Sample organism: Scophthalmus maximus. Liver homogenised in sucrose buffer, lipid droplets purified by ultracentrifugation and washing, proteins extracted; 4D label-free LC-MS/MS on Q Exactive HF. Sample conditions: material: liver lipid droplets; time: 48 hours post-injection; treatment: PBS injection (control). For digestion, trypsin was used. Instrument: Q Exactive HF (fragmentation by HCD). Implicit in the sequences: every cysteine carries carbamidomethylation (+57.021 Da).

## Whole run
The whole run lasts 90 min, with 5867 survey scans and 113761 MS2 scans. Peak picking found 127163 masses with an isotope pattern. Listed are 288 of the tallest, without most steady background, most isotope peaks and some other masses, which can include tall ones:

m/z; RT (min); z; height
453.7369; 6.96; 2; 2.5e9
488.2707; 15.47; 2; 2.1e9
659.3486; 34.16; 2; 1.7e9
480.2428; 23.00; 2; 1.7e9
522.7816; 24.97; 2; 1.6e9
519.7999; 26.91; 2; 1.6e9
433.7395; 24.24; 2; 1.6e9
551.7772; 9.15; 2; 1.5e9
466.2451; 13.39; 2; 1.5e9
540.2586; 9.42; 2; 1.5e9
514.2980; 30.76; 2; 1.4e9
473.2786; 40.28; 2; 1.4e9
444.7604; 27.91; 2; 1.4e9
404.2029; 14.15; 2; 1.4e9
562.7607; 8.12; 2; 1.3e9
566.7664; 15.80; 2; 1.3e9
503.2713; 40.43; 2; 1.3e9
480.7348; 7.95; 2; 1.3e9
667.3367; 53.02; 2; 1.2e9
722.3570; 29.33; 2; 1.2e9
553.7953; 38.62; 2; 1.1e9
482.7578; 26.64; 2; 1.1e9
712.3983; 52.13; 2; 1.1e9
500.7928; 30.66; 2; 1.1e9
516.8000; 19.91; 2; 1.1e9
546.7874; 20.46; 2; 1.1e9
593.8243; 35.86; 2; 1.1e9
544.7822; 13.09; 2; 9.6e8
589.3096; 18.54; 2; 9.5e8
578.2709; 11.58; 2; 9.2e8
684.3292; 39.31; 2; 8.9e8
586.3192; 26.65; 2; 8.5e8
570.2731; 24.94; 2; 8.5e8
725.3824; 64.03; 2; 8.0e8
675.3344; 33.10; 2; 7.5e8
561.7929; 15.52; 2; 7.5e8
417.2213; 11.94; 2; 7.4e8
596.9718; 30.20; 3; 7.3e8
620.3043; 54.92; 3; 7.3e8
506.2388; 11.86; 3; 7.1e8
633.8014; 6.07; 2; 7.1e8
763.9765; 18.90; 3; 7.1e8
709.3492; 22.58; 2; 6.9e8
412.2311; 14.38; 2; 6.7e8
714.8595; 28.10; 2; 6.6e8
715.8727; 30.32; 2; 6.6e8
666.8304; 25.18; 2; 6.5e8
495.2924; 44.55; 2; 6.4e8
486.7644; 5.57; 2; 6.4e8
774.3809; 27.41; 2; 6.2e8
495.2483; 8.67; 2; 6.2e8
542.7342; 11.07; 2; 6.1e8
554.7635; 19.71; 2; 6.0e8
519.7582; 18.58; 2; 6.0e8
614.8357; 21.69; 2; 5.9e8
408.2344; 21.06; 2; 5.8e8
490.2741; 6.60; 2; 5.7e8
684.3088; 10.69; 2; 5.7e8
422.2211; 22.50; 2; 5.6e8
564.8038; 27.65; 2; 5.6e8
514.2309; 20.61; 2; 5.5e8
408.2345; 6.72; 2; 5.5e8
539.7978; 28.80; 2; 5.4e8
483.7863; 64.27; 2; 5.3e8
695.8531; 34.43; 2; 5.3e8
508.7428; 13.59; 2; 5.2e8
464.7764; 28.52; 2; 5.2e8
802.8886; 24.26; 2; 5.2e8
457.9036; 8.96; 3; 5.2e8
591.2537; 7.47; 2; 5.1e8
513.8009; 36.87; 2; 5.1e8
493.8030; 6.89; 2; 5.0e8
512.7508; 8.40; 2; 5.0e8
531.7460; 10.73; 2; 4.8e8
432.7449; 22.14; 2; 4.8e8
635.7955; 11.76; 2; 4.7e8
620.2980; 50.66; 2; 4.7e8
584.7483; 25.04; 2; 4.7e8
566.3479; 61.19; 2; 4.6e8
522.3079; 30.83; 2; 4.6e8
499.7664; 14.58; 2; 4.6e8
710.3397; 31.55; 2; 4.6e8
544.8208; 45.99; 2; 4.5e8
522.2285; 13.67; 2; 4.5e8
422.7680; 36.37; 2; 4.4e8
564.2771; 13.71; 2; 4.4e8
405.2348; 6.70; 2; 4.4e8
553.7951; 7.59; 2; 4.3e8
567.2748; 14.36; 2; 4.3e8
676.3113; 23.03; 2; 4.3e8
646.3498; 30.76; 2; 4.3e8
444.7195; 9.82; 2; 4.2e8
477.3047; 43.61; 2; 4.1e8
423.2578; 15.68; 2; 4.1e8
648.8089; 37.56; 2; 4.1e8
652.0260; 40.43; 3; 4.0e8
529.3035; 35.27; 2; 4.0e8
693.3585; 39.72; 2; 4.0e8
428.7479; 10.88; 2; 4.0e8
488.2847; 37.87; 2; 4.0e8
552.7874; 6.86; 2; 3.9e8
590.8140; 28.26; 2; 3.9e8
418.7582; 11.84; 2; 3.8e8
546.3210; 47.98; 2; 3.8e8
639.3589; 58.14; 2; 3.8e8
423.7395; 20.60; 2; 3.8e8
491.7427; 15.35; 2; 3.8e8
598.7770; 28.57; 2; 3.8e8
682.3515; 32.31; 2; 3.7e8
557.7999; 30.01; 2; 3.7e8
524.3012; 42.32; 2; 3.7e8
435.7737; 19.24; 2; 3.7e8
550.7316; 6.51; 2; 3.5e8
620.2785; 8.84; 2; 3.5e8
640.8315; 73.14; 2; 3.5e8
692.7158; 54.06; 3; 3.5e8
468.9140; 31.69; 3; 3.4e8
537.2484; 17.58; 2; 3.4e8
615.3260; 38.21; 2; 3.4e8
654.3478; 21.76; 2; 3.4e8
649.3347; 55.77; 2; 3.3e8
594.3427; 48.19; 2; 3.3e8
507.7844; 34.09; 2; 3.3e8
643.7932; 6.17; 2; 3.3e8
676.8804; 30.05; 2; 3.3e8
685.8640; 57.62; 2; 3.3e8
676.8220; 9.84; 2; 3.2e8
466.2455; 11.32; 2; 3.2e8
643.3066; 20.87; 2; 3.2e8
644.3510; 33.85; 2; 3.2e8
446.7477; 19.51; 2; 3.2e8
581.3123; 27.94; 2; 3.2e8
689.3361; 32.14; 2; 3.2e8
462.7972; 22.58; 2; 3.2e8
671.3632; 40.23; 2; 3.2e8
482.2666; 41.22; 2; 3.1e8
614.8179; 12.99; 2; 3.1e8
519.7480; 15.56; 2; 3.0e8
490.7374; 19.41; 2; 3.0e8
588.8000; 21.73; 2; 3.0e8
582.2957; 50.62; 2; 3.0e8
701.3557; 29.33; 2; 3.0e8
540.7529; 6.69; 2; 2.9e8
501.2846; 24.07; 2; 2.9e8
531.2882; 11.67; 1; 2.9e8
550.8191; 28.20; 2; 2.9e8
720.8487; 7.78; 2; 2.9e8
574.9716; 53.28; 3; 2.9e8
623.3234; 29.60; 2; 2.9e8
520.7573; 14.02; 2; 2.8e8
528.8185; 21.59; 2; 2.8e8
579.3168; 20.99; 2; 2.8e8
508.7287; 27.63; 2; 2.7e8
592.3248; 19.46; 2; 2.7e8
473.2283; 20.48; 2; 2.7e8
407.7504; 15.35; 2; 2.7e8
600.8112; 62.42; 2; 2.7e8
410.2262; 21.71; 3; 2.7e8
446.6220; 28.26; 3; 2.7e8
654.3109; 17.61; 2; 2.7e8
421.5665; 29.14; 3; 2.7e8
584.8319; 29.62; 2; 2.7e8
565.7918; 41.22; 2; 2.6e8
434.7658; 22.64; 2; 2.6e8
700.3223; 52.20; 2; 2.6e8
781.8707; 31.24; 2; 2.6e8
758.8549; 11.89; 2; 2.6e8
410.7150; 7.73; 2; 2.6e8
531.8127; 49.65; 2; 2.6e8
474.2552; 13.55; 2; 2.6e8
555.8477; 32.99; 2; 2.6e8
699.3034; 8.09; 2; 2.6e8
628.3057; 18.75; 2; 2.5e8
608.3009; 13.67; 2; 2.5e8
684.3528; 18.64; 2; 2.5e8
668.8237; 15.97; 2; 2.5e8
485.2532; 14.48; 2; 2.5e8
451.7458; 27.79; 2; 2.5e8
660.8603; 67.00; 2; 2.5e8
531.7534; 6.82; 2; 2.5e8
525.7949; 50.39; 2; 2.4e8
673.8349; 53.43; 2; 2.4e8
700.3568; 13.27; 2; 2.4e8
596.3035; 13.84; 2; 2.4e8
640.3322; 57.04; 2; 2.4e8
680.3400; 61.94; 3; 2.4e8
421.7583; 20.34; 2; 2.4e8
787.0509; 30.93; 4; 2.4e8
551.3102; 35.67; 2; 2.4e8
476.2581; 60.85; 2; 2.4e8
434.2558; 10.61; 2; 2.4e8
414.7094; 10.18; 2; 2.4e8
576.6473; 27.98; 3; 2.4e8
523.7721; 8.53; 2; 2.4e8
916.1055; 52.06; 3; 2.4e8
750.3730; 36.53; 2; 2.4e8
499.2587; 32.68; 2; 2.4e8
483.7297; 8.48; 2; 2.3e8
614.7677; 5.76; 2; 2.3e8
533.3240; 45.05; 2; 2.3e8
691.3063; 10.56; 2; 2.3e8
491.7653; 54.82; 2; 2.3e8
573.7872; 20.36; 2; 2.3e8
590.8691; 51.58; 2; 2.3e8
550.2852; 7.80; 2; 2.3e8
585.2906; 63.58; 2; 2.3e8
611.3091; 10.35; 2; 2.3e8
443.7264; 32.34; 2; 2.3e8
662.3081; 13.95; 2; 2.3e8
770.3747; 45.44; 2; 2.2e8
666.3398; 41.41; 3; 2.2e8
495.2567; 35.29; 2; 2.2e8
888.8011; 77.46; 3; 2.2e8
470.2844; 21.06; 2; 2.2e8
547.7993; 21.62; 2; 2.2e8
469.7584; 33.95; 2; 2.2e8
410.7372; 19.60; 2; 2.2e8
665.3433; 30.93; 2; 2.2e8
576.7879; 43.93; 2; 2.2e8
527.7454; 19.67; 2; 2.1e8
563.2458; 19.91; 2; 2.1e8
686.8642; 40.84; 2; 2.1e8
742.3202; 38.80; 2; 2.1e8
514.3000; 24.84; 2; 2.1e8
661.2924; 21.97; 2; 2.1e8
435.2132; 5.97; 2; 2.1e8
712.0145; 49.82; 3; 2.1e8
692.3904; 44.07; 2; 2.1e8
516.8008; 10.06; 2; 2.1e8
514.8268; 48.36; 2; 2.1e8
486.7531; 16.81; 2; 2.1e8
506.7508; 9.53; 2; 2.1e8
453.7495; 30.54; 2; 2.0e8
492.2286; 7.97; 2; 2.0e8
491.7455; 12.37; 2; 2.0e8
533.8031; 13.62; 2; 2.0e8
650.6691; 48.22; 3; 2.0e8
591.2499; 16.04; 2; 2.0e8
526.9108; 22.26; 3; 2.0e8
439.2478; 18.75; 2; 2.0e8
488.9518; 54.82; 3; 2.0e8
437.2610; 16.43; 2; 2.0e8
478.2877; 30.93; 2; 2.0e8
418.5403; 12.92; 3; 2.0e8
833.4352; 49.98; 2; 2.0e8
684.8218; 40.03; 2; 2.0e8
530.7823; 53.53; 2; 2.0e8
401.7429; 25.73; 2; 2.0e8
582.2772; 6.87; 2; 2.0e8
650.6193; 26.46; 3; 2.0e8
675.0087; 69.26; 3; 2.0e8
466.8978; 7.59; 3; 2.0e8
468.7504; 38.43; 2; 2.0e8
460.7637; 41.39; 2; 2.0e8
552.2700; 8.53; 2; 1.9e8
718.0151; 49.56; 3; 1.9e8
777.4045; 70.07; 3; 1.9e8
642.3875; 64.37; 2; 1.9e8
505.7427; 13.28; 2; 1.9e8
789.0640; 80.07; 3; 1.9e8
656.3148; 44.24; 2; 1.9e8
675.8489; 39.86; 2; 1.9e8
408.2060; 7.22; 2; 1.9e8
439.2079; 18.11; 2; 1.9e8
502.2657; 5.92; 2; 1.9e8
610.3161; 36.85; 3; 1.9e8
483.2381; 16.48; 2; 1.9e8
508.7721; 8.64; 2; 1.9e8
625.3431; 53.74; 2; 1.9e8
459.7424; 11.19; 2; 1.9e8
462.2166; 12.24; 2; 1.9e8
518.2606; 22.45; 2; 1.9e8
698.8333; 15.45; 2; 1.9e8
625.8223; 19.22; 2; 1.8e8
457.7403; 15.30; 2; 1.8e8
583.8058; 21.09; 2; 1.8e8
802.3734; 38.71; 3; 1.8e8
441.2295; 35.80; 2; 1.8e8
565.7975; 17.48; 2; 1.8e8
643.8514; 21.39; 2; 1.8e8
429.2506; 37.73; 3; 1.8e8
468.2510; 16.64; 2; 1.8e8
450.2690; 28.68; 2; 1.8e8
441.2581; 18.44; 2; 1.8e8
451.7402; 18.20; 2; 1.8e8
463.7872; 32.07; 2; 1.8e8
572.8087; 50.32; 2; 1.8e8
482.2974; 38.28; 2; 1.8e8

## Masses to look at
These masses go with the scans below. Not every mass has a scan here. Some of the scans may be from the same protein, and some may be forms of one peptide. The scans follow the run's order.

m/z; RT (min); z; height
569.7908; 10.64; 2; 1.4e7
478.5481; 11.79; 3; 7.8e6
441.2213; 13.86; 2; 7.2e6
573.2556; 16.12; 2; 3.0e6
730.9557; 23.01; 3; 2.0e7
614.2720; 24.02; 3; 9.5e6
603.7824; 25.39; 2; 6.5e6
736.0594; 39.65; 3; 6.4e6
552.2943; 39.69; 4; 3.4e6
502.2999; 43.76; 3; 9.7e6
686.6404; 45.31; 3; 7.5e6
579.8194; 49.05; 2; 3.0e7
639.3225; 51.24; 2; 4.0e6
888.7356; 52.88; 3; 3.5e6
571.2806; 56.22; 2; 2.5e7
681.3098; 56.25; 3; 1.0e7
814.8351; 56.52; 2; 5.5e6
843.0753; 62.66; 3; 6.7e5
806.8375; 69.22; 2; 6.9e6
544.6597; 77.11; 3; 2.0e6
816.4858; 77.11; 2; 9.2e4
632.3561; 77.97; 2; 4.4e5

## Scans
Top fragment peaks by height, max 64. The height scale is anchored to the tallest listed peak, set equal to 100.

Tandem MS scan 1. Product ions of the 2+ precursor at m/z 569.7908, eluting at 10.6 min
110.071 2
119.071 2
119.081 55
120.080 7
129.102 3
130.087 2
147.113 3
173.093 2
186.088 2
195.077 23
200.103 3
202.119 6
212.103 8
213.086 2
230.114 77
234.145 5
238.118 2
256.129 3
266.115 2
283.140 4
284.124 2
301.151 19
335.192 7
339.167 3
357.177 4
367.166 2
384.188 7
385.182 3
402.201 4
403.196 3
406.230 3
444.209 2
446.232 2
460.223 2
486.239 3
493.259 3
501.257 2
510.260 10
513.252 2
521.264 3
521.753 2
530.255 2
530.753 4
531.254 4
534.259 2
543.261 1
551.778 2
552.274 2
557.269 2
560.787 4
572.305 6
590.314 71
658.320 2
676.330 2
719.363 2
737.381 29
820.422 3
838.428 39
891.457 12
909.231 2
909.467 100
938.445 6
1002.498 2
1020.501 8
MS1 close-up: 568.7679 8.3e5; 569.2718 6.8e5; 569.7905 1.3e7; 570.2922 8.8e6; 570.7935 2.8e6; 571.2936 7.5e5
Likeliest peptide: TQATFPSATSK
P(correct): 99%
Peak identities:
147.11  y1 +K
234.15  y2 +S
335.19  y3 +T
406.23  y4 +A
493.26  y5 +S
590.31  y6 +P
737.38  y7 +F
838.43  y8 +T
909.47  y9 +A
230.11  b2 +TQ
301.15  b3 +A
402.20  b4 +T
129.10  y1-H2O
130.09  y1-NH3
572.31  y6-H2O
719.36  y7-H2O
820.42  y8-H2O
891.46  y9-H2O
446.23  y9-H2O++
1020.50  y10-NH3
510.26  y10-H2O++
212.10  b2-H2O
213.09  b2-NH3
283.14  b3-H2O
284.12  b3-NH3
384.19  b4-H2O
531.25  b5-H2O
202.12  a2
560.79  parent-H2O++
173.09  int(AT)
200.10  int(QA)
238.12  int(PSA-H2O)
256.13  int(PSA)
357.18  int(PSAT)
403.20  int(FPSA)
444.21  int(PSATS)
120.08  imm. F

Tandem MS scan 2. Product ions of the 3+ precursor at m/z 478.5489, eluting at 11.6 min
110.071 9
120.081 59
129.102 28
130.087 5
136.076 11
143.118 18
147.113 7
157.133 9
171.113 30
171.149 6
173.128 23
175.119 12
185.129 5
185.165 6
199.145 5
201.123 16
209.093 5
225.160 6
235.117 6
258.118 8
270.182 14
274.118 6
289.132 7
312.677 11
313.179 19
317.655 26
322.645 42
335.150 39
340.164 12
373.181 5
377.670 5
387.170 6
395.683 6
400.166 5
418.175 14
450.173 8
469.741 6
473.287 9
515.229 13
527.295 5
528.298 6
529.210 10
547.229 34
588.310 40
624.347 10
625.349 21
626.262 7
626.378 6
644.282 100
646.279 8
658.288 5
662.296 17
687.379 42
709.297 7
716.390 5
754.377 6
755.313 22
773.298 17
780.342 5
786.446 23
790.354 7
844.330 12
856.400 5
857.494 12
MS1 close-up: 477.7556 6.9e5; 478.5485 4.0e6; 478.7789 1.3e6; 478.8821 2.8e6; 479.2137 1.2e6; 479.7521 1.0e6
Likeliest peptide: CKEPFQPPDCR
P(correct): 99%
Peak identities:
175.12  y1 +R
335.15  y2 +C
450.17  y3 +D
547.23  y4 +P
274.12  y4++
644.28  y5 +P
322.65  y5++
289.13  b2 +CK
418.18  b3 +E
515.23  b4 +P
258.12  b4++
662.30  b5 +F
790.35  b6 +Q
395.68  b6++
755.31  y6-NH3
377.67  y6-H2O++
400.17  b3-H2O
387.17  b6-NH3++
120.08  imm. F

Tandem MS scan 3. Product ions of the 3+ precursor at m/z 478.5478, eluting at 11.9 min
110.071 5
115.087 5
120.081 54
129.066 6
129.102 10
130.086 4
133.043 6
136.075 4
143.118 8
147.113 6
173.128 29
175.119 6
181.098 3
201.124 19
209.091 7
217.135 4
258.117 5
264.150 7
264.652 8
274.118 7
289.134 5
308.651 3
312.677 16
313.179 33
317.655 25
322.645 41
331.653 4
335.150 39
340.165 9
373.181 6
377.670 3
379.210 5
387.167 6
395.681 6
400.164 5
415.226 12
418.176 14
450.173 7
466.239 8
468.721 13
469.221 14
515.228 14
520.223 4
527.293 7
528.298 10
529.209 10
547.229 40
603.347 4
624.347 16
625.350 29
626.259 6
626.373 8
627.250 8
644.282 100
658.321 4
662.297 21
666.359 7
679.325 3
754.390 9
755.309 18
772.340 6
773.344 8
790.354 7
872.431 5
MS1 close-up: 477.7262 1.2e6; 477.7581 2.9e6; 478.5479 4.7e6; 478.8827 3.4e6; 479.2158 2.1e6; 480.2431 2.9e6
The same precursor as scan 2 and at about the same time. Recurring here: scan 2's b6++, y1, y2, y3, y4, y4++, y5 and y5++.
Likeliest peptide: CKEPFQPPDCR
P(correct): 99%
Peak identities:
175.12  y1 +R
335.15  y2 +C
450.17  y3 +D
547.23  y4 +P
274.12  y4++
644.28  y5 +P
322.65  y5++
772.34  y6 +Q
289.13  b2 +CK
418.18  b3 +E
515.23  b4 +P
258.12  b4++
662.30  b5 +F
331.65  b5++
790.35  b6 +Q
395.68  b6++
627.25  y5-NH3
755.31  y6-NH3
377.67  y6-H2O++
400.16  b3-H2O
387.17  b6-NH3++
133.04  a1
120.08  imm. F

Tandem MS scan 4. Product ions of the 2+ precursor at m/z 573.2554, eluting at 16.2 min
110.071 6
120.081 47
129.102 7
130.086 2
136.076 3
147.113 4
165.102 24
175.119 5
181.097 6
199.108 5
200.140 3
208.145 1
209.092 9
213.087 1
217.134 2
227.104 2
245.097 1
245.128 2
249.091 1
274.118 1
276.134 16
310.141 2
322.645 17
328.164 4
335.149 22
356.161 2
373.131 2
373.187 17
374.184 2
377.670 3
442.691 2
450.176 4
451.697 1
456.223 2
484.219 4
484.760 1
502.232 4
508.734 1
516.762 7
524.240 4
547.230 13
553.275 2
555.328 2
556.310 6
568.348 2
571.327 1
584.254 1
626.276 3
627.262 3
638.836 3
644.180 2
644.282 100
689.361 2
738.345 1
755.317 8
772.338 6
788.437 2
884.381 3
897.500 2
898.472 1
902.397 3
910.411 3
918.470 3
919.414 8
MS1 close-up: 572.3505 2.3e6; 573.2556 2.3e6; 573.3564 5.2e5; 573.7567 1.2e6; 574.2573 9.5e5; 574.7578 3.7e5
Relative to scan 3, the neutral mass is about 288.13 Da lighter. Recurring here: that scan's y1, y2, y3, y4, y4++, y5, y5++ and y6. Moved by the same mass: that scan's b4 to 227.10 (b2 here), b6 to 502.23 (b4 here).
Likeliest peptide: EPFQPPDCR
P(correct): 99%
Peak identities:
175.12  y1 +R
335.15  y2 +C
450.18  y3 +D
547.23  y4 +P
274.12  y4++
644.28  y5 +P
322.65  y5++
772.34  y6 +Q
919.41  y7 +F
508.73  y8++ +P
227.10  b2 +EP
502.23  b4 +FQ
626.28  y5-H2O
755.32  y6-NH3
377.67  y6-H2O++
451.70  y7-NH3++
209.09  b2-H2O
356.16  b3-H2O
484.22  b4-H2O
199.11  a2
213.09  int(PD)
217.13  int(PF-CO)
245.13  int(PF)
276.13  int(FQ)
310.14  int(PPD)
373.19  int(PFQ)
120.08  imm. F

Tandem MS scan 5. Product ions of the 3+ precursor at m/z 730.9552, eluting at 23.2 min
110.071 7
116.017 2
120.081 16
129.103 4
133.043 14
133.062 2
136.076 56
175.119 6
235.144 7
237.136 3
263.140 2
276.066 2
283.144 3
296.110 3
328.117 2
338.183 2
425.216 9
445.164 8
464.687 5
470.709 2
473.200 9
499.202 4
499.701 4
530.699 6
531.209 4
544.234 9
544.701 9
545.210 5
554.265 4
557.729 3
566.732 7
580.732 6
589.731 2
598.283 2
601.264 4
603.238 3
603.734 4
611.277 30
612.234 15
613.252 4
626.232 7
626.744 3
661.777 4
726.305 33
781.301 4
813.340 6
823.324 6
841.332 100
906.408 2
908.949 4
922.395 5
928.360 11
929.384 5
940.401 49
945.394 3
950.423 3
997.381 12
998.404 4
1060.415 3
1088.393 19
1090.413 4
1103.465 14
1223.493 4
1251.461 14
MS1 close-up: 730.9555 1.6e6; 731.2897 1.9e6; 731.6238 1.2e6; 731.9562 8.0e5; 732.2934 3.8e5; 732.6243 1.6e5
Likeliest peptide: FCHVGPDDCYVDDGESYR
P(correct): 99%
Peak identities:
175.12  y1 +R
338.18  y2 +Y
425.22  y3 +S
554.27  y4 +E
611.28  y5 +G
726.31  y6 +D
841.33  y7 +D
940.40  y8 +V
470.71  y8++
1103.47  y9 +Y
445.16  b3 +FCH
544.23  b4 +V
601.26  b5 +G
813.34  b7 +PD
928.36  b8 +D
464.69  b8++
1088.39  b9 +C
544.70  b9++
1251.46  b10 +Y
626.23  b10++
823.32  y7-H2O
922.40  y8-H2O
235.14  int(YV-CO)
237.14  int(HV)
263.14  int(YV)
276.07  int(DC)
328.12  int(PDD)
110.07  imm. H
120.08  imm. F
133.04  imm. C(cam)
136.08  imm. Y

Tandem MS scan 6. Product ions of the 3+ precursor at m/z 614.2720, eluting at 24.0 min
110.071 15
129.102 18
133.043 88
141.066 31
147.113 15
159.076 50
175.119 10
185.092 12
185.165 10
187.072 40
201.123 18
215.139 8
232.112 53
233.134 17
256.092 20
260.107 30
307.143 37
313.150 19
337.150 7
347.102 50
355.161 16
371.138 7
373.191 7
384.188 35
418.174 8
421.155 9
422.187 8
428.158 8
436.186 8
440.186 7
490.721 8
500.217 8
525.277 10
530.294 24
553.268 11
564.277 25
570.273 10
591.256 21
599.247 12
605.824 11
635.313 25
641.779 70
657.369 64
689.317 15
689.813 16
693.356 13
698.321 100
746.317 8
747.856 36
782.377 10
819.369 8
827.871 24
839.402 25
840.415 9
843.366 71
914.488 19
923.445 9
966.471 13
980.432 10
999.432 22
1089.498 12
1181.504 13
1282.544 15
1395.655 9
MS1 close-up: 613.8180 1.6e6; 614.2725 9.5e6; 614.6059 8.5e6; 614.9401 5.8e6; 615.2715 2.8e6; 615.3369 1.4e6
Likeliest peptide: GECVLTSNHPFYECK
P(correct): 99%
Peak identities:
147.11  y1 +K
307.14  y2 +C
436.19  y3 +E
599.25  y4 +Y
746.32  y5 +F
843.37  y6 +P
422.19  y6++
980.43  y7 +H
490.72  y7++
1181.50  y9 +SN
591.26  y9++
1282.54  y10 +T
641.78  y10++
698.32  y11++ +L
747.86  y12++ +V
827.87  y13++ +C
187.07  b2 +GE
347.10  b3 +C
129.10  y1-H2O
418.17  y3-H2O
689.32  y11-H2O++
689.81  y11-NH3++
428.16  b4-H2O
159.08  a2
215.14  int(LT)
232.11  int(CV-CO)
260.11  int(CV)
373.19  int(CVL)
440.19  int(TSNH)
110.07  imm. H
133.04  imm. C(cam)
Probably mixed in: EVCGFAPYER (2+), giving y1 175.12, y4 564.28, y5 635.31, y6 782.38, y7 839.40, y8 999.43

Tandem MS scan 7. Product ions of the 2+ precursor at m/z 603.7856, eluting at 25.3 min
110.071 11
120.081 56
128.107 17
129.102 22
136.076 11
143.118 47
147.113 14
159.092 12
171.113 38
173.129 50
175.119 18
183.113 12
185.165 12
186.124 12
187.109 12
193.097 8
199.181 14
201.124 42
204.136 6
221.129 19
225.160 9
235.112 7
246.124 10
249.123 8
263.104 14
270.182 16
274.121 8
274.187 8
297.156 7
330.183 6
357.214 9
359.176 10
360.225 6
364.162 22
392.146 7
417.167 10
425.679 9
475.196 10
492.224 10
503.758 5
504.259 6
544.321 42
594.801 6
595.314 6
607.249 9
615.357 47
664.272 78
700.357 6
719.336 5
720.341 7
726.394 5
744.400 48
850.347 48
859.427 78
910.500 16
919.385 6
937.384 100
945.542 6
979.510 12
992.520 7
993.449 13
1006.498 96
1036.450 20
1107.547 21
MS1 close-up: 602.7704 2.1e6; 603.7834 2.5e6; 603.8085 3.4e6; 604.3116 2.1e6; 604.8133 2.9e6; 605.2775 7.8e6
Likeliest peptide: GLVSWGDQCGK
P(correct): 99%
Peak identities:
147.11  y1 +K
204.14  y2 +G
364.16  y3 +C
492.22  y4 +Q
607.25  y5 +D
664.27  y6 +G
850.35  y7 +W
425.68  y7++
937.38  y8 +S
1036.45  y9 +V
171.11  b2 +GL
270.18  b3 +V
357.21  b4 +S
129.10  y1-H2O
186.12  y2-H2O
187.11  y2-NH3
475.20  y4-NH3
417.17  y7-NH3++
143.12  a2
159.09  imm. W

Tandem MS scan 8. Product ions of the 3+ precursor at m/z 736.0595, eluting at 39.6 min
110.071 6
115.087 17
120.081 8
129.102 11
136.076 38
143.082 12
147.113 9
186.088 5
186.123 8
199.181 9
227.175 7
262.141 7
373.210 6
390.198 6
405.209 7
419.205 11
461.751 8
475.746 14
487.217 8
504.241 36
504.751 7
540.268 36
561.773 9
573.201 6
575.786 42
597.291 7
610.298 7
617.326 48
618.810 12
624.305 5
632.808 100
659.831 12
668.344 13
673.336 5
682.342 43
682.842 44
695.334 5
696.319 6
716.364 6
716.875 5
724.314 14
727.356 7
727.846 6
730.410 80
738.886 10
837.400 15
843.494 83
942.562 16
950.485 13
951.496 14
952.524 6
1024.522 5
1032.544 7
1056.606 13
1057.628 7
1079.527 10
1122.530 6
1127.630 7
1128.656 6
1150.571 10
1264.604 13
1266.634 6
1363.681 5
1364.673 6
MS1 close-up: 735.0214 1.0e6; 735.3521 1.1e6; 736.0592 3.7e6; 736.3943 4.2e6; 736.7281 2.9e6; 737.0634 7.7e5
Likeliest peptide: AAYGSHHLLEANVLLINQDK
P(correct): 99%
Peak identities:
147.11  y1 +K
262.14  y2 +D
390.20  y3 +Q
504.24  y4 +N
617.33  y5 +I
730.41  y6 +L
843.49  y7 +L
942.56  y8 +V
1056.61  y9 +N
1032.54  y18++
143.08  b2 +AA
724.31  b7
837.40  b8 +L
419.21  b8++
950.49  b9 +L
475.75  b9++
1079.53  b10 +E
540.27  b10++
1150.57  b11 +A
575.79  b11++
1264.60  b12 +N
632.81  b12++
1363.68  b13 +V
682.34  b13++
738.89  b14++ +L
129.10  y1-H2O
487.22  y4-NH3
673.34  b13-H2O++
115.09  a2
696.32  a7
186.09  int(AN)
199.18  int(LL-CO)
227.18  int(LL)
110.07  imm. H
136.08  imm. Y
682.84  b13++ isotope
951.50  b9 isotope
1364.67  b13 isotope

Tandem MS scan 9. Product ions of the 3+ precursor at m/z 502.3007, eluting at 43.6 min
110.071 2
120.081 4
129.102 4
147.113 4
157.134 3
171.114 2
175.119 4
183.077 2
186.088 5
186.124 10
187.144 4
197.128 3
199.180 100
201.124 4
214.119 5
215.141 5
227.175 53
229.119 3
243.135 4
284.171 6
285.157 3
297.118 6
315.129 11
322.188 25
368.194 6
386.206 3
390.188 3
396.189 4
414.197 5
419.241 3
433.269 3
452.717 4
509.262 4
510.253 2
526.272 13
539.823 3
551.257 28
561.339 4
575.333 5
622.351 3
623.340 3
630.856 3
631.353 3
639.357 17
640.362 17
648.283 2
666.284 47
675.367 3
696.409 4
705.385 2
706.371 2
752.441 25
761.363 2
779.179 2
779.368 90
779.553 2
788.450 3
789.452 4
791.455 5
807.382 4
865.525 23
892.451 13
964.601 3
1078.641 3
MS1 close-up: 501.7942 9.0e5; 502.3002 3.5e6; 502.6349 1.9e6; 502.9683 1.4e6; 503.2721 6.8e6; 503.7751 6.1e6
Likeliest peptide: LLEANVLLINQHK
P(correct): 99%
Peak identities:
147.11  y1 +K
284.17  y2 +H
526.27  y4 +NQ
639.36  y5 +I
752.44  y6 +L
865.53  y7 +L
433.27  y7++
964.60  y8 +V
1078.64  y9 +N
539.82  y9++
575.33  y10++ +A
696.41  y12++ +LE
227.18  b2 +LL
640.36  b6
129.10  y1-H2O
630.86  y11-H2O++
631.35  y11-NH3++
622.35  b6-H2O
623.34  b6-NH3
199.18  a2
186.09  int(AN)
186.12  int(NV-CO)
214.12  int(NV)
215.14  int(LE-CO)
243.14  int(LE)
285.16  int(ANV)
297.12  int(EAN-H2O)
315.13  int(EAN)
414.20  int(EANV)
110.07  imm. H
Probably mixed in: LLLDGGDFR (2+), giving y1 175.12, y2 322.19, y5 551.26, y6 666.28, y7 779.37, y8 892.45

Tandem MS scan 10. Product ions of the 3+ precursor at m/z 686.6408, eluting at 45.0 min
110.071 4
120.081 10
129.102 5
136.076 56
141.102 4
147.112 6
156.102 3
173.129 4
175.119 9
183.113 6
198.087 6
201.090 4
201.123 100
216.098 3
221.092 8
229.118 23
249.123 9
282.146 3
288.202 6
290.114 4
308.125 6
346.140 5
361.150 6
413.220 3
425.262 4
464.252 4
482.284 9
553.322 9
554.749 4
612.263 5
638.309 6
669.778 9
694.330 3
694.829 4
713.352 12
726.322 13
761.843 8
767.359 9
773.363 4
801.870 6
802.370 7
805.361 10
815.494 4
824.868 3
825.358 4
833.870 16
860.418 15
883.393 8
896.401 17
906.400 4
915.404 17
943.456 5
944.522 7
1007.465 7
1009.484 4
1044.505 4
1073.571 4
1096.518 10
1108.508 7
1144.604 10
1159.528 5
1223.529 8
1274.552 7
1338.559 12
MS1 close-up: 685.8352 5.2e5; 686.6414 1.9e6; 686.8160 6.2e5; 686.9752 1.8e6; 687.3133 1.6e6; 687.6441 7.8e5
Likeliest peptide: DIYGSALDDTM[Oxidation]FCAGHLR
P(correct): 99%
Peak identities:
175.12  y1 +R
288.20  y2 +L
425.26  y3 +H
482.28  y4 +G
553.32  y5 +A
713.35  y6 +C
860.42  y7 +F
1007.47  y8 +M[Oxidation]
1108.51  y9 +T
554.75  y9++
1223.53  y10 +D
612.26  y10++
1338.56  y11 +D
669.78  y11++
726.32  y12++ +L
761.84  y13++ +A
805.36  y14++ +S
833.87  y15++ +G
915.40  y16++ +Y
229.12  b2 +DI
943.46  y8-CH4SO
1044.51  y9-CH4SO
1159.53  y10-CH4SO
1274.55  y11-CH4SO
694.33  y12-CH4SO++
773.36  y14-CH4SO++
801.87  y15-CH4SO++
824.87  y15-H2O++
825.36  y15-NH3++
906.40  y16-H2O++
201.12  a2
198.09  int(GSA-H2O)
216.10  int(GSA)
221.09  int(YG)
290.11  int(YGS-H2O)
308.13  int(YGS)
110.07  imm. H
120.08  imm. F
136.08  imm. Y
694.83  y12-CH4SO++ isotope
802.37  y15-CH4SO++ isotope
Probably mixed in: EFSIEEFSEGAK (2+), giving y1 147.11, y7 767.36, y8 896.40, y9 1009.48, y10 1096.52

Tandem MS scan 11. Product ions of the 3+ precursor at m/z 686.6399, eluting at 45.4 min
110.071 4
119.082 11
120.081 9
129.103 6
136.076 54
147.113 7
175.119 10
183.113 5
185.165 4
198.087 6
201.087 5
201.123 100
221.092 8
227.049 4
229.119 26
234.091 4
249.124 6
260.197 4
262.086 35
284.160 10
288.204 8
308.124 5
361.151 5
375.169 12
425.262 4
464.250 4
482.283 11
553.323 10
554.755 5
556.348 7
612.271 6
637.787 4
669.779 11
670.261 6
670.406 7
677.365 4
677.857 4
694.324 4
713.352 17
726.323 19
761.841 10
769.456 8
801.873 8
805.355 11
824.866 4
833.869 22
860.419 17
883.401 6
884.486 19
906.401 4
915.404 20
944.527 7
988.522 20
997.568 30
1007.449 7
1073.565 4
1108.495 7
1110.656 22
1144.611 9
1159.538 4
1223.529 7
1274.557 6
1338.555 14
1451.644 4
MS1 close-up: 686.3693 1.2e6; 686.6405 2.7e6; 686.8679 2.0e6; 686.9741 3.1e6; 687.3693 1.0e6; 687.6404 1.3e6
Same precursor as scan 10 and at about the same time. Shared peaks include that scan's y10++, y11, y11++, y12++, y13++, y14++, y15++ and y16++.
Likeliest peptide: DIYGSALDDTM[Oxidation]FCAGHLR
P(correct): 99%
Peak identities:
175.12  y1 +R
288.20  y2 +L
425.26  y3 +H
482.28  y4 +G
553.32  y5 +A
713.35  y6 +C
860.42  y7 +F
1007.45  y8 +M[Oxidation]
1108.50  y9 +T
554.76  y9++
1223.53  y10 +D
612.27  y10++
1338.56  y11 +D
669.78  y11++
1451.64  y12 +L
726.32  y12++
761.84  y13++ +A
805.36  y14++ +S
833.87  y15++ +G
915.40  y16++ +Y
229.12  b2 +DI
1159.54  y10-CH4SO
1274.56  y11-CH4SO
637.79  y11-CH4SO++
694.32  y12-CH4SO++
801.87  y15-CH4SO++
824.87  y15-H2O++
883.40  y16-CH4SO++
906.40  y16-H2O++
201.12  a2
221.09  int(YG)
308.12  int(YGS)
110.07  imm. H
120.08  imm. F
136.08  imm. Y
Probably mixed in: TCILDVNPQALK (2+), giving y1 147.11, y2 260.20, b2 262.09, b3 375.17, y5 556.35, y7 769.46, y8 884.49, y9 997.57, y10 1110.66

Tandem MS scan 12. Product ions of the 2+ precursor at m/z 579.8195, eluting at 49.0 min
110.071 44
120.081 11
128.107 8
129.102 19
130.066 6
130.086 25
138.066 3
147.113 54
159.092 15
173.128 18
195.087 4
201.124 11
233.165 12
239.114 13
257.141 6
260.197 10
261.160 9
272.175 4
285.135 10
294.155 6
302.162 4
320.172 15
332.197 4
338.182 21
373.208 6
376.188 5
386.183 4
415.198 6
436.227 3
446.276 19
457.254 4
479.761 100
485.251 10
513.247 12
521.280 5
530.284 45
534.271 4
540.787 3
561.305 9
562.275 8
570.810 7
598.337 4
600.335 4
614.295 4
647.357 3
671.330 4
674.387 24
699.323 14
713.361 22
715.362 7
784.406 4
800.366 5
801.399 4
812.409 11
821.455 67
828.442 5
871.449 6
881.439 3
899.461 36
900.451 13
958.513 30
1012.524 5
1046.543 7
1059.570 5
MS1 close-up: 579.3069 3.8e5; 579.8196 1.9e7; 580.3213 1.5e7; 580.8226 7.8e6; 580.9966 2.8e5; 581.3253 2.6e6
Likeliest peptide: VTHFLDWIK
P(correct): 99%
Peak identities:
147.11  y1 +K
260.20  y2 +I
446.28  y3 +W
561.31  y4 +D
674.39  y5 +L
821.46  y6 +F
958.51  y7 +H
479.76  y7++
1059.57  y8 +T
530.28  y8++
201.12  b2 +VT
338.18  b3 +H
485.25  b4 +F
598.34  b5 +L
713.36  b6 +D
1012.52  b8 +WI
129.10  y1-H2O
130.09  y1-NH3
521.28  y8-H2O++
320.17  b3-H2O
173.13  a2
457.25  a4
570.81  parent-H2O++
239.11  int(TH)
257.14  int(HF-CO)
285.14  int(HF)
376.19  int(FLD)
386.18  int(THF)
415.20  int(LDW)
513.25  int(HFLD)
110.07  imm. H
120.08  imm. F
159.09  imm. W
Probably mixed in: IFAIDINPEK (2+), giving b2 261.16, b3 332.20, y3 373.21, y5 600.34, y6 715.36, y7 828.44

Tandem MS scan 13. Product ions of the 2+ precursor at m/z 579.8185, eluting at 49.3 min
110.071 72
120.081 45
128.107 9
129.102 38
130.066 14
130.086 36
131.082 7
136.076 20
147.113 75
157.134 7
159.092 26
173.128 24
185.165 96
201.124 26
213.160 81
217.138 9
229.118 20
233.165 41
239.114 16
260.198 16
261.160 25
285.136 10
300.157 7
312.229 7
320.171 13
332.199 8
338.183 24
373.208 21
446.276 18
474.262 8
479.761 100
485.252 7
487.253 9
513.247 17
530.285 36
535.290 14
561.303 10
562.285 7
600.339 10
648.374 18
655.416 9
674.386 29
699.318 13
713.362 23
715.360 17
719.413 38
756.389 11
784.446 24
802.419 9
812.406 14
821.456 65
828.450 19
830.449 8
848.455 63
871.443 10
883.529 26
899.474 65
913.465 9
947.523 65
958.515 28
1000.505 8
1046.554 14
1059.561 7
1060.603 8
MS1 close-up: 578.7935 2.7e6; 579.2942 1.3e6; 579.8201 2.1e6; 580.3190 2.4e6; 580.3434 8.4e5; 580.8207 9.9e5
The same precursor as scan 12 and at about the same time. Shared peaks include that scan's y3, y4, y5, y6, y7, y7++, y8 and y8++.
Likeliest peptide: VTHFLDWIK
P(correct): 99%
Peak identities:
147.11  y1 +K
260.20  y2 +I
446.28  y3 +W
561.30  y4 +D
674.39  y5 +L
821.46  y6 +F
958.52  y7 +H
479.76  y7++
1059.56  y8 +T
530.29  y8++
201.12  b2 +VT
338.18  b3 +H
485.25  b4 +F
713.36  b6 +LD
129.10  y1-H2O
130.09  y1-NH3
320.17  b3-H2O
173.13  a2
229.12  int(LD)
239.11  int(TH)
285.14  int(HF)
513.25  int(HFLD)
110.07  imm. H
120.08  imm. F
159.09  imm. W
Probably mixed in: IFAIDINPEK (2+), giving b2 261.16, b3 332.20, y3 373.21, y4 487.25, y5 600.34, y6 715.36, y7 828.45, y9 1046.55

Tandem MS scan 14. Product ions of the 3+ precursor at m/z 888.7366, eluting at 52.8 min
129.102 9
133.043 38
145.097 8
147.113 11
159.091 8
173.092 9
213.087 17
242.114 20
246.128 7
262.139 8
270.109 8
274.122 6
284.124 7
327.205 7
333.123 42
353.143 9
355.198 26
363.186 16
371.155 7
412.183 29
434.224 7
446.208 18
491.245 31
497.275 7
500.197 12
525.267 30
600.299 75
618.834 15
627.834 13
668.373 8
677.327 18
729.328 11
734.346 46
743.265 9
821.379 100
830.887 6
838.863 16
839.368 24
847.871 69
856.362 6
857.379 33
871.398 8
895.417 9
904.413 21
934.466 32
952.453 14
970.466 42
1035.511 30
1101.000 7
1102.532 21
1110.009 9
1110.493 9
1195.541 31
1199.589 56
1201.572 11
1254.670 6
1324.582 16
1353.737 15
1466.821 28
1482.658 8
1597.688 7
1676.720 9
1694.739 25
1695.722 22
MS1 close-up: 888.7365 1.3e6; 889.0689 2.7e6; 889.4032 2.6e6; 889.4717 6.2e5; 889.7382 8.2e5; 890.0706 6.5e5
Likeliest peptide: TACLPDAQLPDGTECTISGWGATDK
P(correct): 99%
Peak identities:
147.11  y1 +K
262.14  y2 +D
363.19  y3 +T
434.22  y4 +A
491.25  y5 +G
246.13  y5++
677.33  y6 +W
734.35  y7 +G
821.38  y8 +S
934.47  y9 +I
1035.51  y10 +T
1195.54  y11 +C
1324.58  y12 +E
1482.66  y14 +GT
1597.69  y15 +D
1694.74  y16 +P
847.87  y16++
904.41  y17++ +L
1110.01  y21++
173.09  b2 +TA
333.12  b3 +C
446.21  b4 +L
729.33  b7 +PDA
857.38  b8 +Q
970.47  b9 +L
129.10  y1-H2O
1676.72  y16-H2O
838.86  y16-H2O++
895.42  y17-H2O++
1101.00  y21-H2O++
839.37  b8-H2O
952.45  b9-H2O
145.10  a2
213.09  int(PD)
270.11  int(PDG)
274.12  int(CL)
284.12  int(PDA)
371.16  int(PDGT)
412.18  int(PDAQ)
500.20  int(PDGTE)
525.27  int(PDAQL)
133.04  imm. C(cam)
159.09  imm. W
Probably mixed in: LDVGSDVRPTLTVLPPSSEELQQGK (3+), giving y10 1102.53, y11 1199.59, b12 1254.67, b13 1353.74, b14 1466.82

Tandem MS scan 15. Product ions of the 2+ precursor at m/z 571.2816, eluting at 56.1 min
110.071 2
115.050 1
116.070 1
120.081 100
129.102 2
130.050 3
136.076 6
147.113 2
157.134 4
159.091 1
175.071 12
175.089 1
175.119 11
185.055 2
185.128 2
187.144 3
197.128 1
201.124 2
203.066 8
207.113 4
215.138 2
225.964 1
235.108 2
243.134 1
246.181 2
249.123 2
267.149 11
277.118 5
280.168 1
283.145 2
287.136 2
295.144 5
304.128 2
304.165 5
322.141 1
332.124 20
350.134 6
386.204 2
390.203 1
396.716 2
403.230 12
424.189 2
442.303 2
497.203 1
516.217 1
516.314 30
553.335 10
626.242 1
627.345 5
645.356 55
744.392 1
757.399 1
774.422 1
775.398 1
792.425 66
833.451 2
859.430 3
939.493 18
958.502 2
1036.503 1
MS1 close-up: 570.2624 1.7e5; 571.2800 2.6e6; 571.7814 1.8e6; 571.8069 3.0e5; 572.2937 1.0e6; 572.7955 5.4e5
Likeliest peptide: DSFFEIVER
P(correct): 99%
Peak identities:
175.12  y1 +R
304.17  y2 +E
403.23  y3 +V
516.31  y4 +I
645.36  y5 +E
792.43  y6 +F
396.72  y6++
939.49  y7 +F
203.07  b2 +DS
350.13  b3 +F
497.20  b4 +F
626.24  b5 +E
287.14  y2-NH3
386.20  y3-NH3
627.35  y5-H2O
775.40  y6-NH3
185.06  b2-H2O
332.12  b3-H2O
175.07  a2
322.14  a3
207.11  int(SF-CO)
215.14  int(EI-CO)
235.11  int(SF)
243.13  int(EI)
249.12  int(FE-CO)
267.15  int(FF-CO)
277.12  int(FE)
295.14  int(FF)
390.20  int(FEI)
424.19  int(FFE)
120.08  imm. F

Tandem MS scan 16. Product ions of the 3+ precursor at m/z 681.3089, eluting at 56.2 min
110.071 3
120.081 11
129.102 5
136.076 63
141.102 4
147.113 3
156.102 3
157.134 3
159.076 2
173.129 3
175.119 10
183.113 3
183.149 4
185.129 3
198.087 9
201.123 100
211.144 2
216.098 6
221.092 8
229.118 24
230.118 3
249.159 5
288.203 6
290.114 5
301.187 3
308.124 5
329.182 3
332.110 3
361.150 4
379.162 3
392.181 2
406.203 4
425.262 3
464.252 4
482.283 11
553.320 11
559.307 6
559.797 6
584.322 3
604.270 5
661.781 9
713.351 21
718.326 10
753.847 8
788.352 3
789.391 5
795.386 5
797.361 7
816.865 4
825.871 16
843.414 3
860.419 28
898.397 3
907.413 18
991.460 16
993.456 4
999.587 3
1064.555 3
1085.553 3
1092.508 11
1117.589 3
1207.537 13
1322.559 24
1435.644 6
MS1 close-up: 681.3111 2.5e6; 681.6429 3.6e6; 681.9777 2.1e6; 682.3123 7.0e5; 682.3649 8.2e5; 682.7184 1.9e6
Compared with scan 11, the neutral mass is about 15.99 Da lighter. The peaks in common include that scan's b2, y1, y2, y3, y4, y5, y6 and y7. Moved by the same mass, divided by the ion's charge: scan 11's y8 to 991.46, y9 to 1092.51, y10 to 1207.54, y10++ to 604.27, y11 to 1322.56.
Likeliest peptide: DIYGSALDDTMFCAGHLR
P(correct): 99%
Peak identities:
175.12  y1 +R
288.20  y2 +L
425.26  y3 +H
482.28  y4 +G
553.32  y5 +A
713.35  y6 +C
860.42  y7 +F
991.46  y8 +M
1092.51  y9 +T
1207.54  y10 +D
604.27  y10++
1322.56  y11 +D
661.78  y11++
1435.64  y12 +L
718.33  y12++
753.85  y13++ +A
797.36  y14++ +S
825.87  y15++ +G
229.12  b2 +DI
392.18  b3 +Y
788.35  y14-H2O++
816.87  y15-H2O++
898.40  y16-H2O++
201.12  a2
157.13  int(AL-CO)
159.08  int(SA)
185.13  int(AL)
198.09  int(GSA-H2O)
216.10  int(GSA)
221.09  int(YG)
290.11  int(YGS-H2O)
308.12  int(YGS)
329.18  int(GSAL)
332.11  int(DDT)
379.16  int(YGSA)
110.07  imm. H
120.08  imm. F
136.08  imm. Y

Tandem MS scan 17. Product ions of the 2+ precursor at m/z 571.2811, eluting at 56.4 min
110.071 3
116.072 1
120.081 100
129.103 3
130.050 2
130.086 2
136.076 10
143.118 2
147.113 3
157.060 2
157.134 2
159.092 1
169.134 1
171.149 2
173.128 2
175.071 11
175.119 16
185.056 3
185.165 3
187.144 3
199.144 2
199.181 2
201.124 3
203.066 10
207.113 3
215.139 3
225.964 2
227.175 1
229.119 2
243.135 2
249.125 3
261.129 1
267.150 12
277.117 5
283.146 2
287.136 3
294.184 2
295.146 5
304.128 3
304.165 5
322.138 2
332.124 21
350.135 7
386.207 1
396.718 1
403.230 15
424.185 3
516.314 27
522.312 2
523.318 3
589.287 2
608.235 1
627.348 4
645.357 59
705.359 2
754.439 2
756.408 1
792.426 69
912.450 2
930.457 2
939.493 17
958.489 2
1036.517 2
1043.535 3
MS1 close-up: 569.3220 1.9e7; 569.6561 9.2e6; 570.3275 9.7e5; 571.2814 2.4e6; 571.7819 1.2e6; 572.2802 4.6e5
The same precursor as scan 15 and at about the same time. The peaks in common include scan 15's y1, y2, y3, y4, y5, y6, y6++ and y7.
Likeliest peptide: DSFFEIVER
P(correct): 99%
Peak identities:
175.12  y1 +R
304.17  y2 +E
403.23  y3 +V
516.31  y4 +I
645.36  y5 +E
792.43  y6 +F
396.72  y6++
939.49  y7 +F
203.07  b2 +DS
350.14  b3 +F
287.14  y2-NH3
386.21  y3-NH3
627.35  y5-H2O
185.06  b2-H2O
332.12  b3-H2O
608.24  b5-H2O
175.07  a2
322.14  a3
201.12  int(VE-CO)
215.14  int(EI-CO)
229.12  int(VE)
243.14  int(EI)
249.13  int(FE-CO)
267.15  int(FF-CO)
277.12  int(FE)
295.15  int(FF)
424.19  int(FFE)
120.08  imm. F

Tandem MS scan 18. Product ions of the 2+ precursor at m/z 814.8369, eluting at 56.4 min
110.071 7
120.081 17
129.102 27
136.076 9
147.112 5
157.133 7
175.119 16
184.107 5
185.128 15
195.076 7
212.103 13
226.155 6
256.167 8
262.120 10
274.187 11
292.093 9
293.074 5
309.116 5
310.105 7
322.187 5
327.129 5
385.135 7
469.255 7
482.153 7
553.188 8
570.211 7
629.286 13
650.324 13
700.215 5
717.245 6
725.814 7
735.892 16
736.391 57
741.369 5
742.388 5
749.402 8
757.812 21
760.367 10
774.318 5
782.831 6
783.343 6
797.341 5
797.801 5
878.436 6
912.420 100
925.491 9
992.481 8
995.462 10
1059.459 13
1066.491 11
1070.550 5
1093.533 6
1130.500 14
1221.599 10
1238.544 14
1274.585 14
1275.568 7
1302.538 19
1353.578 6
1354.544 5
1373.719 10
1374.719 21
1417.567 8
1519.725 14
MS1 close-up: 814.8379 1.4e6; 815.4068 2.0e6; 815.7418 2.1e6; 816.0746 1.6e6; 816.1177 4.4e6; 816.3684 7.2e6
Likeliest peptide: NPDGDAM[Oxidation]PWCFFR
P(correct): 99%
Peak identities:
175.12  y1 +R
322.19  y2 +F
469.26  y3 +F
629.29  y4 +C
912.42  y6 +PW
1059.46  y7 +M[Oxidation]
1130.50  y8 +A
1302.54  y10 +GD
1417.57  y11 +D
757.81  y12++ +P
212.10  b2 +NP
327.13  b3 +D
570.21  b6 +GDA
717.25  b7 +M[Oxidation]
995.46  y7-CH4SO
1066.49  y8-CH4SO
1238.54  y10-CH4SO
725.81  y12-CH4SO++
195.08  b2-NH3
309.12  b3-H2O
310.11  b3-NH3
482.15  b5-NH3
553.19  b6-NH3
184.11  a2
782.83  parent-CH4SO++
385.14  int(PDGD)
120.08  imm. F

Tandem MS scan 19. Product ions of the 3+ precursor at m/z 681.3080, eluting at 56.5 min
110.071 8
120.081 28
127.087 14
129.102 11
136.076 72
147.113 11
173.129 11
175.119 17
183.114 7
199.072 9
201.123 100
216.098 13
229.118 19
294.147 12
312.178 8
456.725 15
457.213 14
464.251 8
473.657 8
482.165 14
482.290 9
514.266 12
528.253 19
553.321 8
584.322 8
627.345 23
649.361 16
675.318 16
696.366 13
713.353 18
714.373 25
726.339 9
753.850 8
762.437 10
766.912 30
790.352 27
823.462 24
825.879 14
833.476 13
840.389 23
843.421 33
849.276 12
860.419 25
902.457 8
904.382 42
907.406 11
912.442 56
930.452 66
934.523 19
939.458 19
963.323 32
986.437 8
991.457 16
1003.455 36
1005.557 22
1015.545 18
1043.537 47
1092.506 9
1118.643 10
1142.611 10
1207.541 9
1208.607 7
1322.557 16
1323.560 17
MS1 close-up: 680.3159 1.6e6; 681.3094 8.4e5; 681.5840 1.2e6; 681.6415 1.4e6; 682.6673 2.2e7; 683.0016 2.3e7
The same precursor as scan 16 and at about the same time. Shared peaks include scan 16's y6, y7, y8, y9, y10, y11, y13++ and y15++.
Likeliest peptide: DIYGSALDDTMFCAGHLR
P(correct): 99%
Peak identities:
175.12  y1 +R
482.29  y4 +GHL
553.32  y5 +A
713.35  y6 +C
860.42  y7 +F
991.46  y8 +M
1092.51  y9 +T
1207.54  y10 +D
1322.56  y11 +D
753.85  y13++ +AL
825.88  y15++ +GS
907.41  y16++ +Y
229.12  b2 +DI
201.12  a2
216.10  int(GSA)
110.07  imm. H
120.08  imm. F
136.08  imm. Y
1323.56  y11 isotope
Probably mixed in: M[Oxidation]HDYDGNNLLDGLELATAITHVHR (4+), giving y2 312.18, y6 762.44, y7 833.48, y8 934.52, b8 963.32, y9 1005.56, y10 1118.64

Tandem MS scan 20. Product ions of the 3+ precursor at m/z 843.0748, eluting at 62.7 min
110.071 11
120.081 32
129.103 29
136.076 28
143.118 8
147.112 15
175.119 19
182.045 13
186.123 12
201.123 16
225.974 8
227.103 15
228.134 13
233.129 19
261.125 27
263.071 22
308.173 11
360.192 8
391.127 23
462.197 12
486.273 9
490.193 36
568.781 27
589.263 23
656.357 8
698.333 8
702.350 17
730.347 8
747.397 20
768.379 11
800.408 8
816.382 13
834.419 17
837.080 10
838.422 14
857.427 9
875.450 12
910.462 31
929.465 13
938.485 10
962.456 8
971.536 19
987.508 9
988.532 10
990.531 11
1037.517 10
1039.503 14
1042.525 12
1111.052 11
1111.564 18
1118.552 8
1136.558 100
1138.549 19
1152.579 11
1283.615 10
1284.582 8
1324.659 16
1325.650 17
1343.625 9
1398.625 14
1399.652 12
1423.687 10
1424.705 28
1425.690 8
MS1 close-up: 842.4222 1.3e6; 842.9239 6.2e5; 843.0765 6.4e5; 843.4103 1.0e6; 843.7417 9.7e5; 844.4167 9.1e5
Likeliest peptide: DM[Oxidation]QVVIGGLSLDM[Oxidation]PEYTEQTLR
P(correct): 99%
Peak identities:
175.12  y1 +R
747.40  y6
910.46  y7 +Y
1039.50  y8 +E
1136.56  y9 +P
568.78  y9++
1283.62  y10 +M[Oxidation]
1398.63  y11 +D
263.07  b2 +DM[Oxidation]
391.13  b3 +Q
490.19  b4 +V
589.26  b5 +V
702.35  b6 +I
816.38  b8 +GG
929.47  b9 +L
186.12  y3-H2O++
1118.55  y9-H2O
1111.56  b11-H2O
1424.71  b14-CH4SO
462.20  a4
837.08  parent-H2O+++
201.12  int(LS)
227.10  int(PE)
228.13  int(QV)
136.08  imm. Y

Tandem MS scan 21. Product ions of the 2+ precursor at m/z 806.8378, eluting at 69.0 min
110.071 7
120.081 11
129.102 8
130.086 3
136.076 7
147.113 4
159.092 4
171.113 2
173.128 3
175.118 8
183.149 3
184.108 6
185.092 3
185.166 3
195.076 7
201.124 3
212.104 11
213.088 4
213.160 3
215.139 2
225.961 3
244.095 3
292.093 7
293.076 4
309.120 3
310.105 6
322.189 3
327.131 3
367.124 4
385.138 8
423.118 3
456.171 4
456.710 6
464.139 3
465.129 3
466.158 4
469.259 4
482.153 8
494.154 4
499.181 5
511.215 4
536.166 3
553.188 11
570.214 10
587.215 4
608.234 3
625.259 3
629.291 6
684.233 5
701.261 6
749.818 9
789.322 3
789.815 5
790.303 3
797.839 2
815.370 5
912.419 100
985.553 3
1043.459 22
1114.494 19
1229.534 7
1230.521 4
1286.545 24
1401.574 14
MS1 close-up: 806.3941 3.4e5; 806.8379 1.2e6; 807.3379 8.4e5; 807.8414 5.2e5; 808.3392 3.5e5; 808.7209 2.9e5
Against scan 18, the neutral mass is about 16.00 Da lighter. Shared peaks include scan 18's b2, b3, b6, y1, y2, y3, y4 and y6. Shifted by that mass: that scan's b7 to 701.26, y7 to 1043.46, y8 to 1114.49, y10 to 1286.55, y11 to 1401.57.
Likeliest peptide: NPDGDAMPWCFFR
P(correct): 99%
Peak identities:
175.12  y1 +R
322.19  y2 +F
469.26  y3 +F
629.29  y4 +C
815.37  y5 +W
912.42  y6 +P
456.71  y6++
1043.46  y7 +M
1114.49  y8 +A
1229.53  y9 +D
1286.55  y10 +G
1401.57  y11 +D
749.82  y12++ +P
212.10  b2 +NP
327.13  b3 +D
499.18  b5 +GD
570.21  b6 +A
701.26  b7 +M
195.08  b2-NH3
309.12  b3-H2O
310.11  b3-NH3
367.12  b4-NH3
482.15  b5-NH3
553.19  b6-NH3
684.23  b7-NH3
184.11  a2
797.84  parent-H2O++
185.09  int(PD-CO)
213.09  int(PD)
244.10  int(GDA)
385.14  int(PDGD)
456.17  int(PDGDA)
587.22  int(PDGDAM)
120.08  imm. F
159.09  imm. W

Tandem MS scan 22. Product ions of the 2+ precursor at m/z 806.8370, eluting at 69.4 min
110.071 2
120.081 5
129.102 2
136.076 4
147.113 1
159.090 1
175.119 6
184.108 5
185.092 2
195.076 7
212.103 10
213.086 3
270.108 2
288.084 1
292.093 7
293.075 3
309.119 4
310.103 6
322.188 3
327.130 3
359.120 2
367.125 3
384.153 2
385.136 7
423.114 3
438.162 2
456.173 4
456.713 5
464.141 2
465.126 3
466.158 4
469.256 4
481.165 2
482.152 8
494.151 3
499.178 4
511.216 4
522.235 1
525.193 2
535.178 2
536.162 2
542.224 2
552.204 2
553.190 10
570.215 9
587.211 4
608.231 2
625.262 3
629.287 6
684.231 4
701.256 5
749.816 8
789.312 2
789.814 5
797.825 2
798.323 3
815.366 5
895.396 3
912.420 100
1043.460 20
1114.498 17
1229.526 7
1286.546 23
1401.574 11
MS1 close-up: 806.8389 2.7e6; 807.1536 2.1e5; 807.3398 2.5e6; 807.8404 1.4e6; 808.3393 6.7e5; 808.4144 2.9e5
The same precursor as scan 21 and at about the same time. Shared peaks include scan 21's y6, y6++, y7, y8, y9, y10, y11 and y12++.
Likeliest peptide: NPDGDAMPWCFFR
P(correct): 99%
Peak identities:
175.12  y1 +R
322.19  y2 +F
469.26  y3 +F
629.29  y4 +C
815.37  y5 +W
912.42  y6 +P
456.71  y6++
1043.46  y7 +M
522.24  y7++
1114.50  y8 +A
1229.53  y9 +D
1286.55  y10 +G
1401.57  y11 +D
749.82  y12++ +P
212.10  b2 +NP
327.13  b3 +D
384.15  b4 +G
499.18  b5 +D
570.22  b6 +A
701.26  b7 +M
895.40  y6-NH3
195.08  b2-NH3
309.12  b3-H2O
310.10  b3-NH3
367.13  b4-NH3
481.17  b5-H2O
482.15  b5-NH3
552.20  b6-H2O
553.19  b6-NH3
684.23  b7-NH3
184.11  a2
542.22  a6
797.83  parent-H2O++
185.09  int(PD-CO)
213.09  int(PD)
270.11  int(PDG)
288.08  int(DGD)
359.12  int(DGDA)
385.14  int(PDGD)
456.17  int(PDGDA)
587.21  int(PDGDAM)
120.08  imm. F
159.09  imm. W
798.32  parent-H2O++ isotope

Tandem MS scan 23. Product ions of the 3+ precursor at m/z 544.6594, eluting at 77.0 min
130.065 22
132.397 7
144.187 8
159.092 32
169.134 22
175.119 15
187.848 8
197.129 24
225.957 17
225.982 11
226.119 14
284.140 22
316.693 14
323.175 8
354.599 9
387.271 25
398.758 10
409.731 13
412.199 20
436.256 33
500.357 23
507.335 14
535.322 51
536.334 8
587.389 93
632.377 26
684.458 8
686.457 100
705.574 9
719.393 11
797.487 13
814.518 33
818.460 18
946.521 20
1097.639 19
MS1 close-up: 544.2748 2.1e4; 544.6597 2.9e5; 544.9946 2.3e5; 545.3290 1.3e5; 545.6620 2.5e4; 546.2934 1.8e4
Likeliest peptide: VPPGALPWQVSLLVR
P(correct): 98%
Peak identities:
175.12  y1 +R
387.27  y3 +LV
500.36  y4 +L
587.39  y5 +S
686.46  y6 +V
814.52  y7 +Q
1097.64  y9 +PW
197.13  b2 +VP
535.32  b6
632.38  b7 +P
818.46  b8 +W
946.52  b9 +Q
797.49  y7-NH3
398.76  y7-H2O++
169.13  a2
226.12  int(PGA)
284.14  int(PW)
412.20  int(PWQ)
436.26  int(PPGAL)
159.09  imm. W

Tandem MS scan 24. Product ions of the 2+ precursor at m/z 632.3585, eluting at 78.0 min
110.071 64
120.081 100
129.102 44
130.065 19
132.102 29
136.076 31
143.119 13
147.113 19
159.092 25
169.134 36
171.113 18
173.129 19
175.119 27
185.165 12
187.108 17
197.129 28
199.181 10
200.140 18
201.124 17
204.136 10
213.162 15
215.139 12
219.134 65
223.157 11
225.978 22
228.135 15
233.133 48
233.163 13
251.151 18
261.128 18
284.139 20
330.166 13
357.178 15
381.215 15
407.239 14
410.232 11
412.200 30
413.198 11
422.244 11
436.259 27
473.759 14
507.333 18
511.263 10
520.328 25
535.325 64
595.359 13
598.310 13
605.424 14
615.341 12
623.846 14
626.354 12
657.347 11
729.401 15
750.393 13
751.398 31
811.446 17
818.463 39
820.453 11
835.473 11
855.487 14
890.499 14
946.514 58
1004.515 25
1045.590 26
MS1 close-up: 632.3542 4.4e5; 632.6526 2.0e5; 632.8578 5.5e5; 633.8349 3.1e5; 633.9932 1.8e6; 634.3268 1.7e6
Relative to scan 23, this peptide measures about 368.25 Da lighter. Recurring here: scan 23's b2, b6, b8 and b9. Shifted by that mass: scan 23's y4 to 132.10 (y1 here), y5 to 219.13 (y2 here), y9 to 729.40 (y6 here).
Likeliest peptide: VPPGALPWQVSL
P(correct): 99%
Peak identities:
132.10  y1 +L
219.13  y2 +S
729.40  y6
197.13  b2 +VP
422.24  b5 +PGA
535.33  b6 +L
818.46  b8 +PW
946.51  b9 +Q
1045.59  b10 +V
201.12  y2-H2O
169.13  a2
507.33  a6
623.85  parent-NH3++
412.20  int(PWQ)
436.26  int(PPGAL)
159.09  imm. W

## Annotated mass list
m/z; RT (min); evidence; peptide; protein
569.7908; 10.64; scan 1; TQATFPSATSK; trypsin (A0A2U9CDZ1)
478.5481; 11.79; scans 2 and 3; CKEPFQPPDCR; trypsin (A0A2U9CDZ1) (or a close relative)
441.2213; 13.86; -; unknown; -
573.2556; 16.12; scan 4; EPFQPPDCR; trypsin (A0A2U9CDZ1) (or a close relative)
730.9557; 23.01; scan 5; FCHVGPDDCYVDDGESYR; trypsin (A0A2U9CDZ1)
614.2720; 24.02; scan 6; GECVLTSNHPFYECK; trypsin (A0A2U9CDZ1)
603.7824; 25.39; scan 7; GLVSWGDQCGK; trypsin (A0A2U9CDZ1)
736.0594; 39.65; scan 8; AAYGSHHLLEANVLLINQDK; trypsin (A0A2U9CDZ1)
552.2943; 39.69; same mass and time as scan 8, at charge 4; AAYGSHHLLEANVLLINQDK; trypsin (A0A2U9CDZ1)
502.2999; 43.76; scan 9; LLEANVLLINQHK; trypsin (A0A2U9CDZ1)
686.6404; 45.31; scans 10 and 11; DIYGSALDDTM[Oxidation]FCAGHLR; trypsin (A0A2U9CDZ1)
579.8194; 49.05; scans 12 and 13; VTHFLDWIK; trypsin (A0A2U9CDZ1)
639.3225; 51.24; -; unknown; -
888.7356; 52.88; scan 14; TACLPDAQLPDGTECTISGWGATDK; trypsin (A0A2U9CDZ1)
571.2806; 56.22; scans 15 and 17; DSFFEIVER; trypsin (A0A2U9CDZ1)
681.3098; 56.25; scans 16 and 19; DIYGSALDDTMFCAGHLR; trypsin (A0A2U9CDZ1)
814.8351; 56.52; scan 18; NPDGDAM[Oxidation]PWCFFR; trypsin (A0A2U9CDZ1)
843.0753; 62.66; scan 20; DM[Oxidation]QVVIGGLSLDM[Oxidation]PEYTEQTLR; trypsin (A0A2U9CDZ1)
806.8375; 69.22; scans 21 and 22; NPDGDAMPWCFFR; trypsin (A0A2U9CDZ1)
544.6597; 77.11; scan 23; VPPGALPWQVSLLVR; trypsin (A0A2U9CDZ1)
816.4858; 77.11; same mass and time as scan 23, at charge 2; VPPGALPWQVSLLVR; trypsin (A0A2U9CDZ1)
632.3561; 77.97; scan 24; VPPGALPWQVSL; trypsin (A0A2U9CDZ1)

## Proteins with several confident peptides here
- Scans 1, 2, 3, 4, 5, 6, 7, 8, 9, 10, 11, 12, 13, 14, 15, 16, 17, 18, 19, 20, 21, 22, 23 and 24: 16 peptides of trypsin (SMAX5B_016849, A0A2U9CDZ1). These scans cover residues 252-273, 315-359, 364-381, 407-417, 469-477, 551-576, 611-628, 673-685, 817-831, 960-972, 1040-1048 and 1051-1061 of its 1063 residues. 2 of the peptides could also come from a close relative.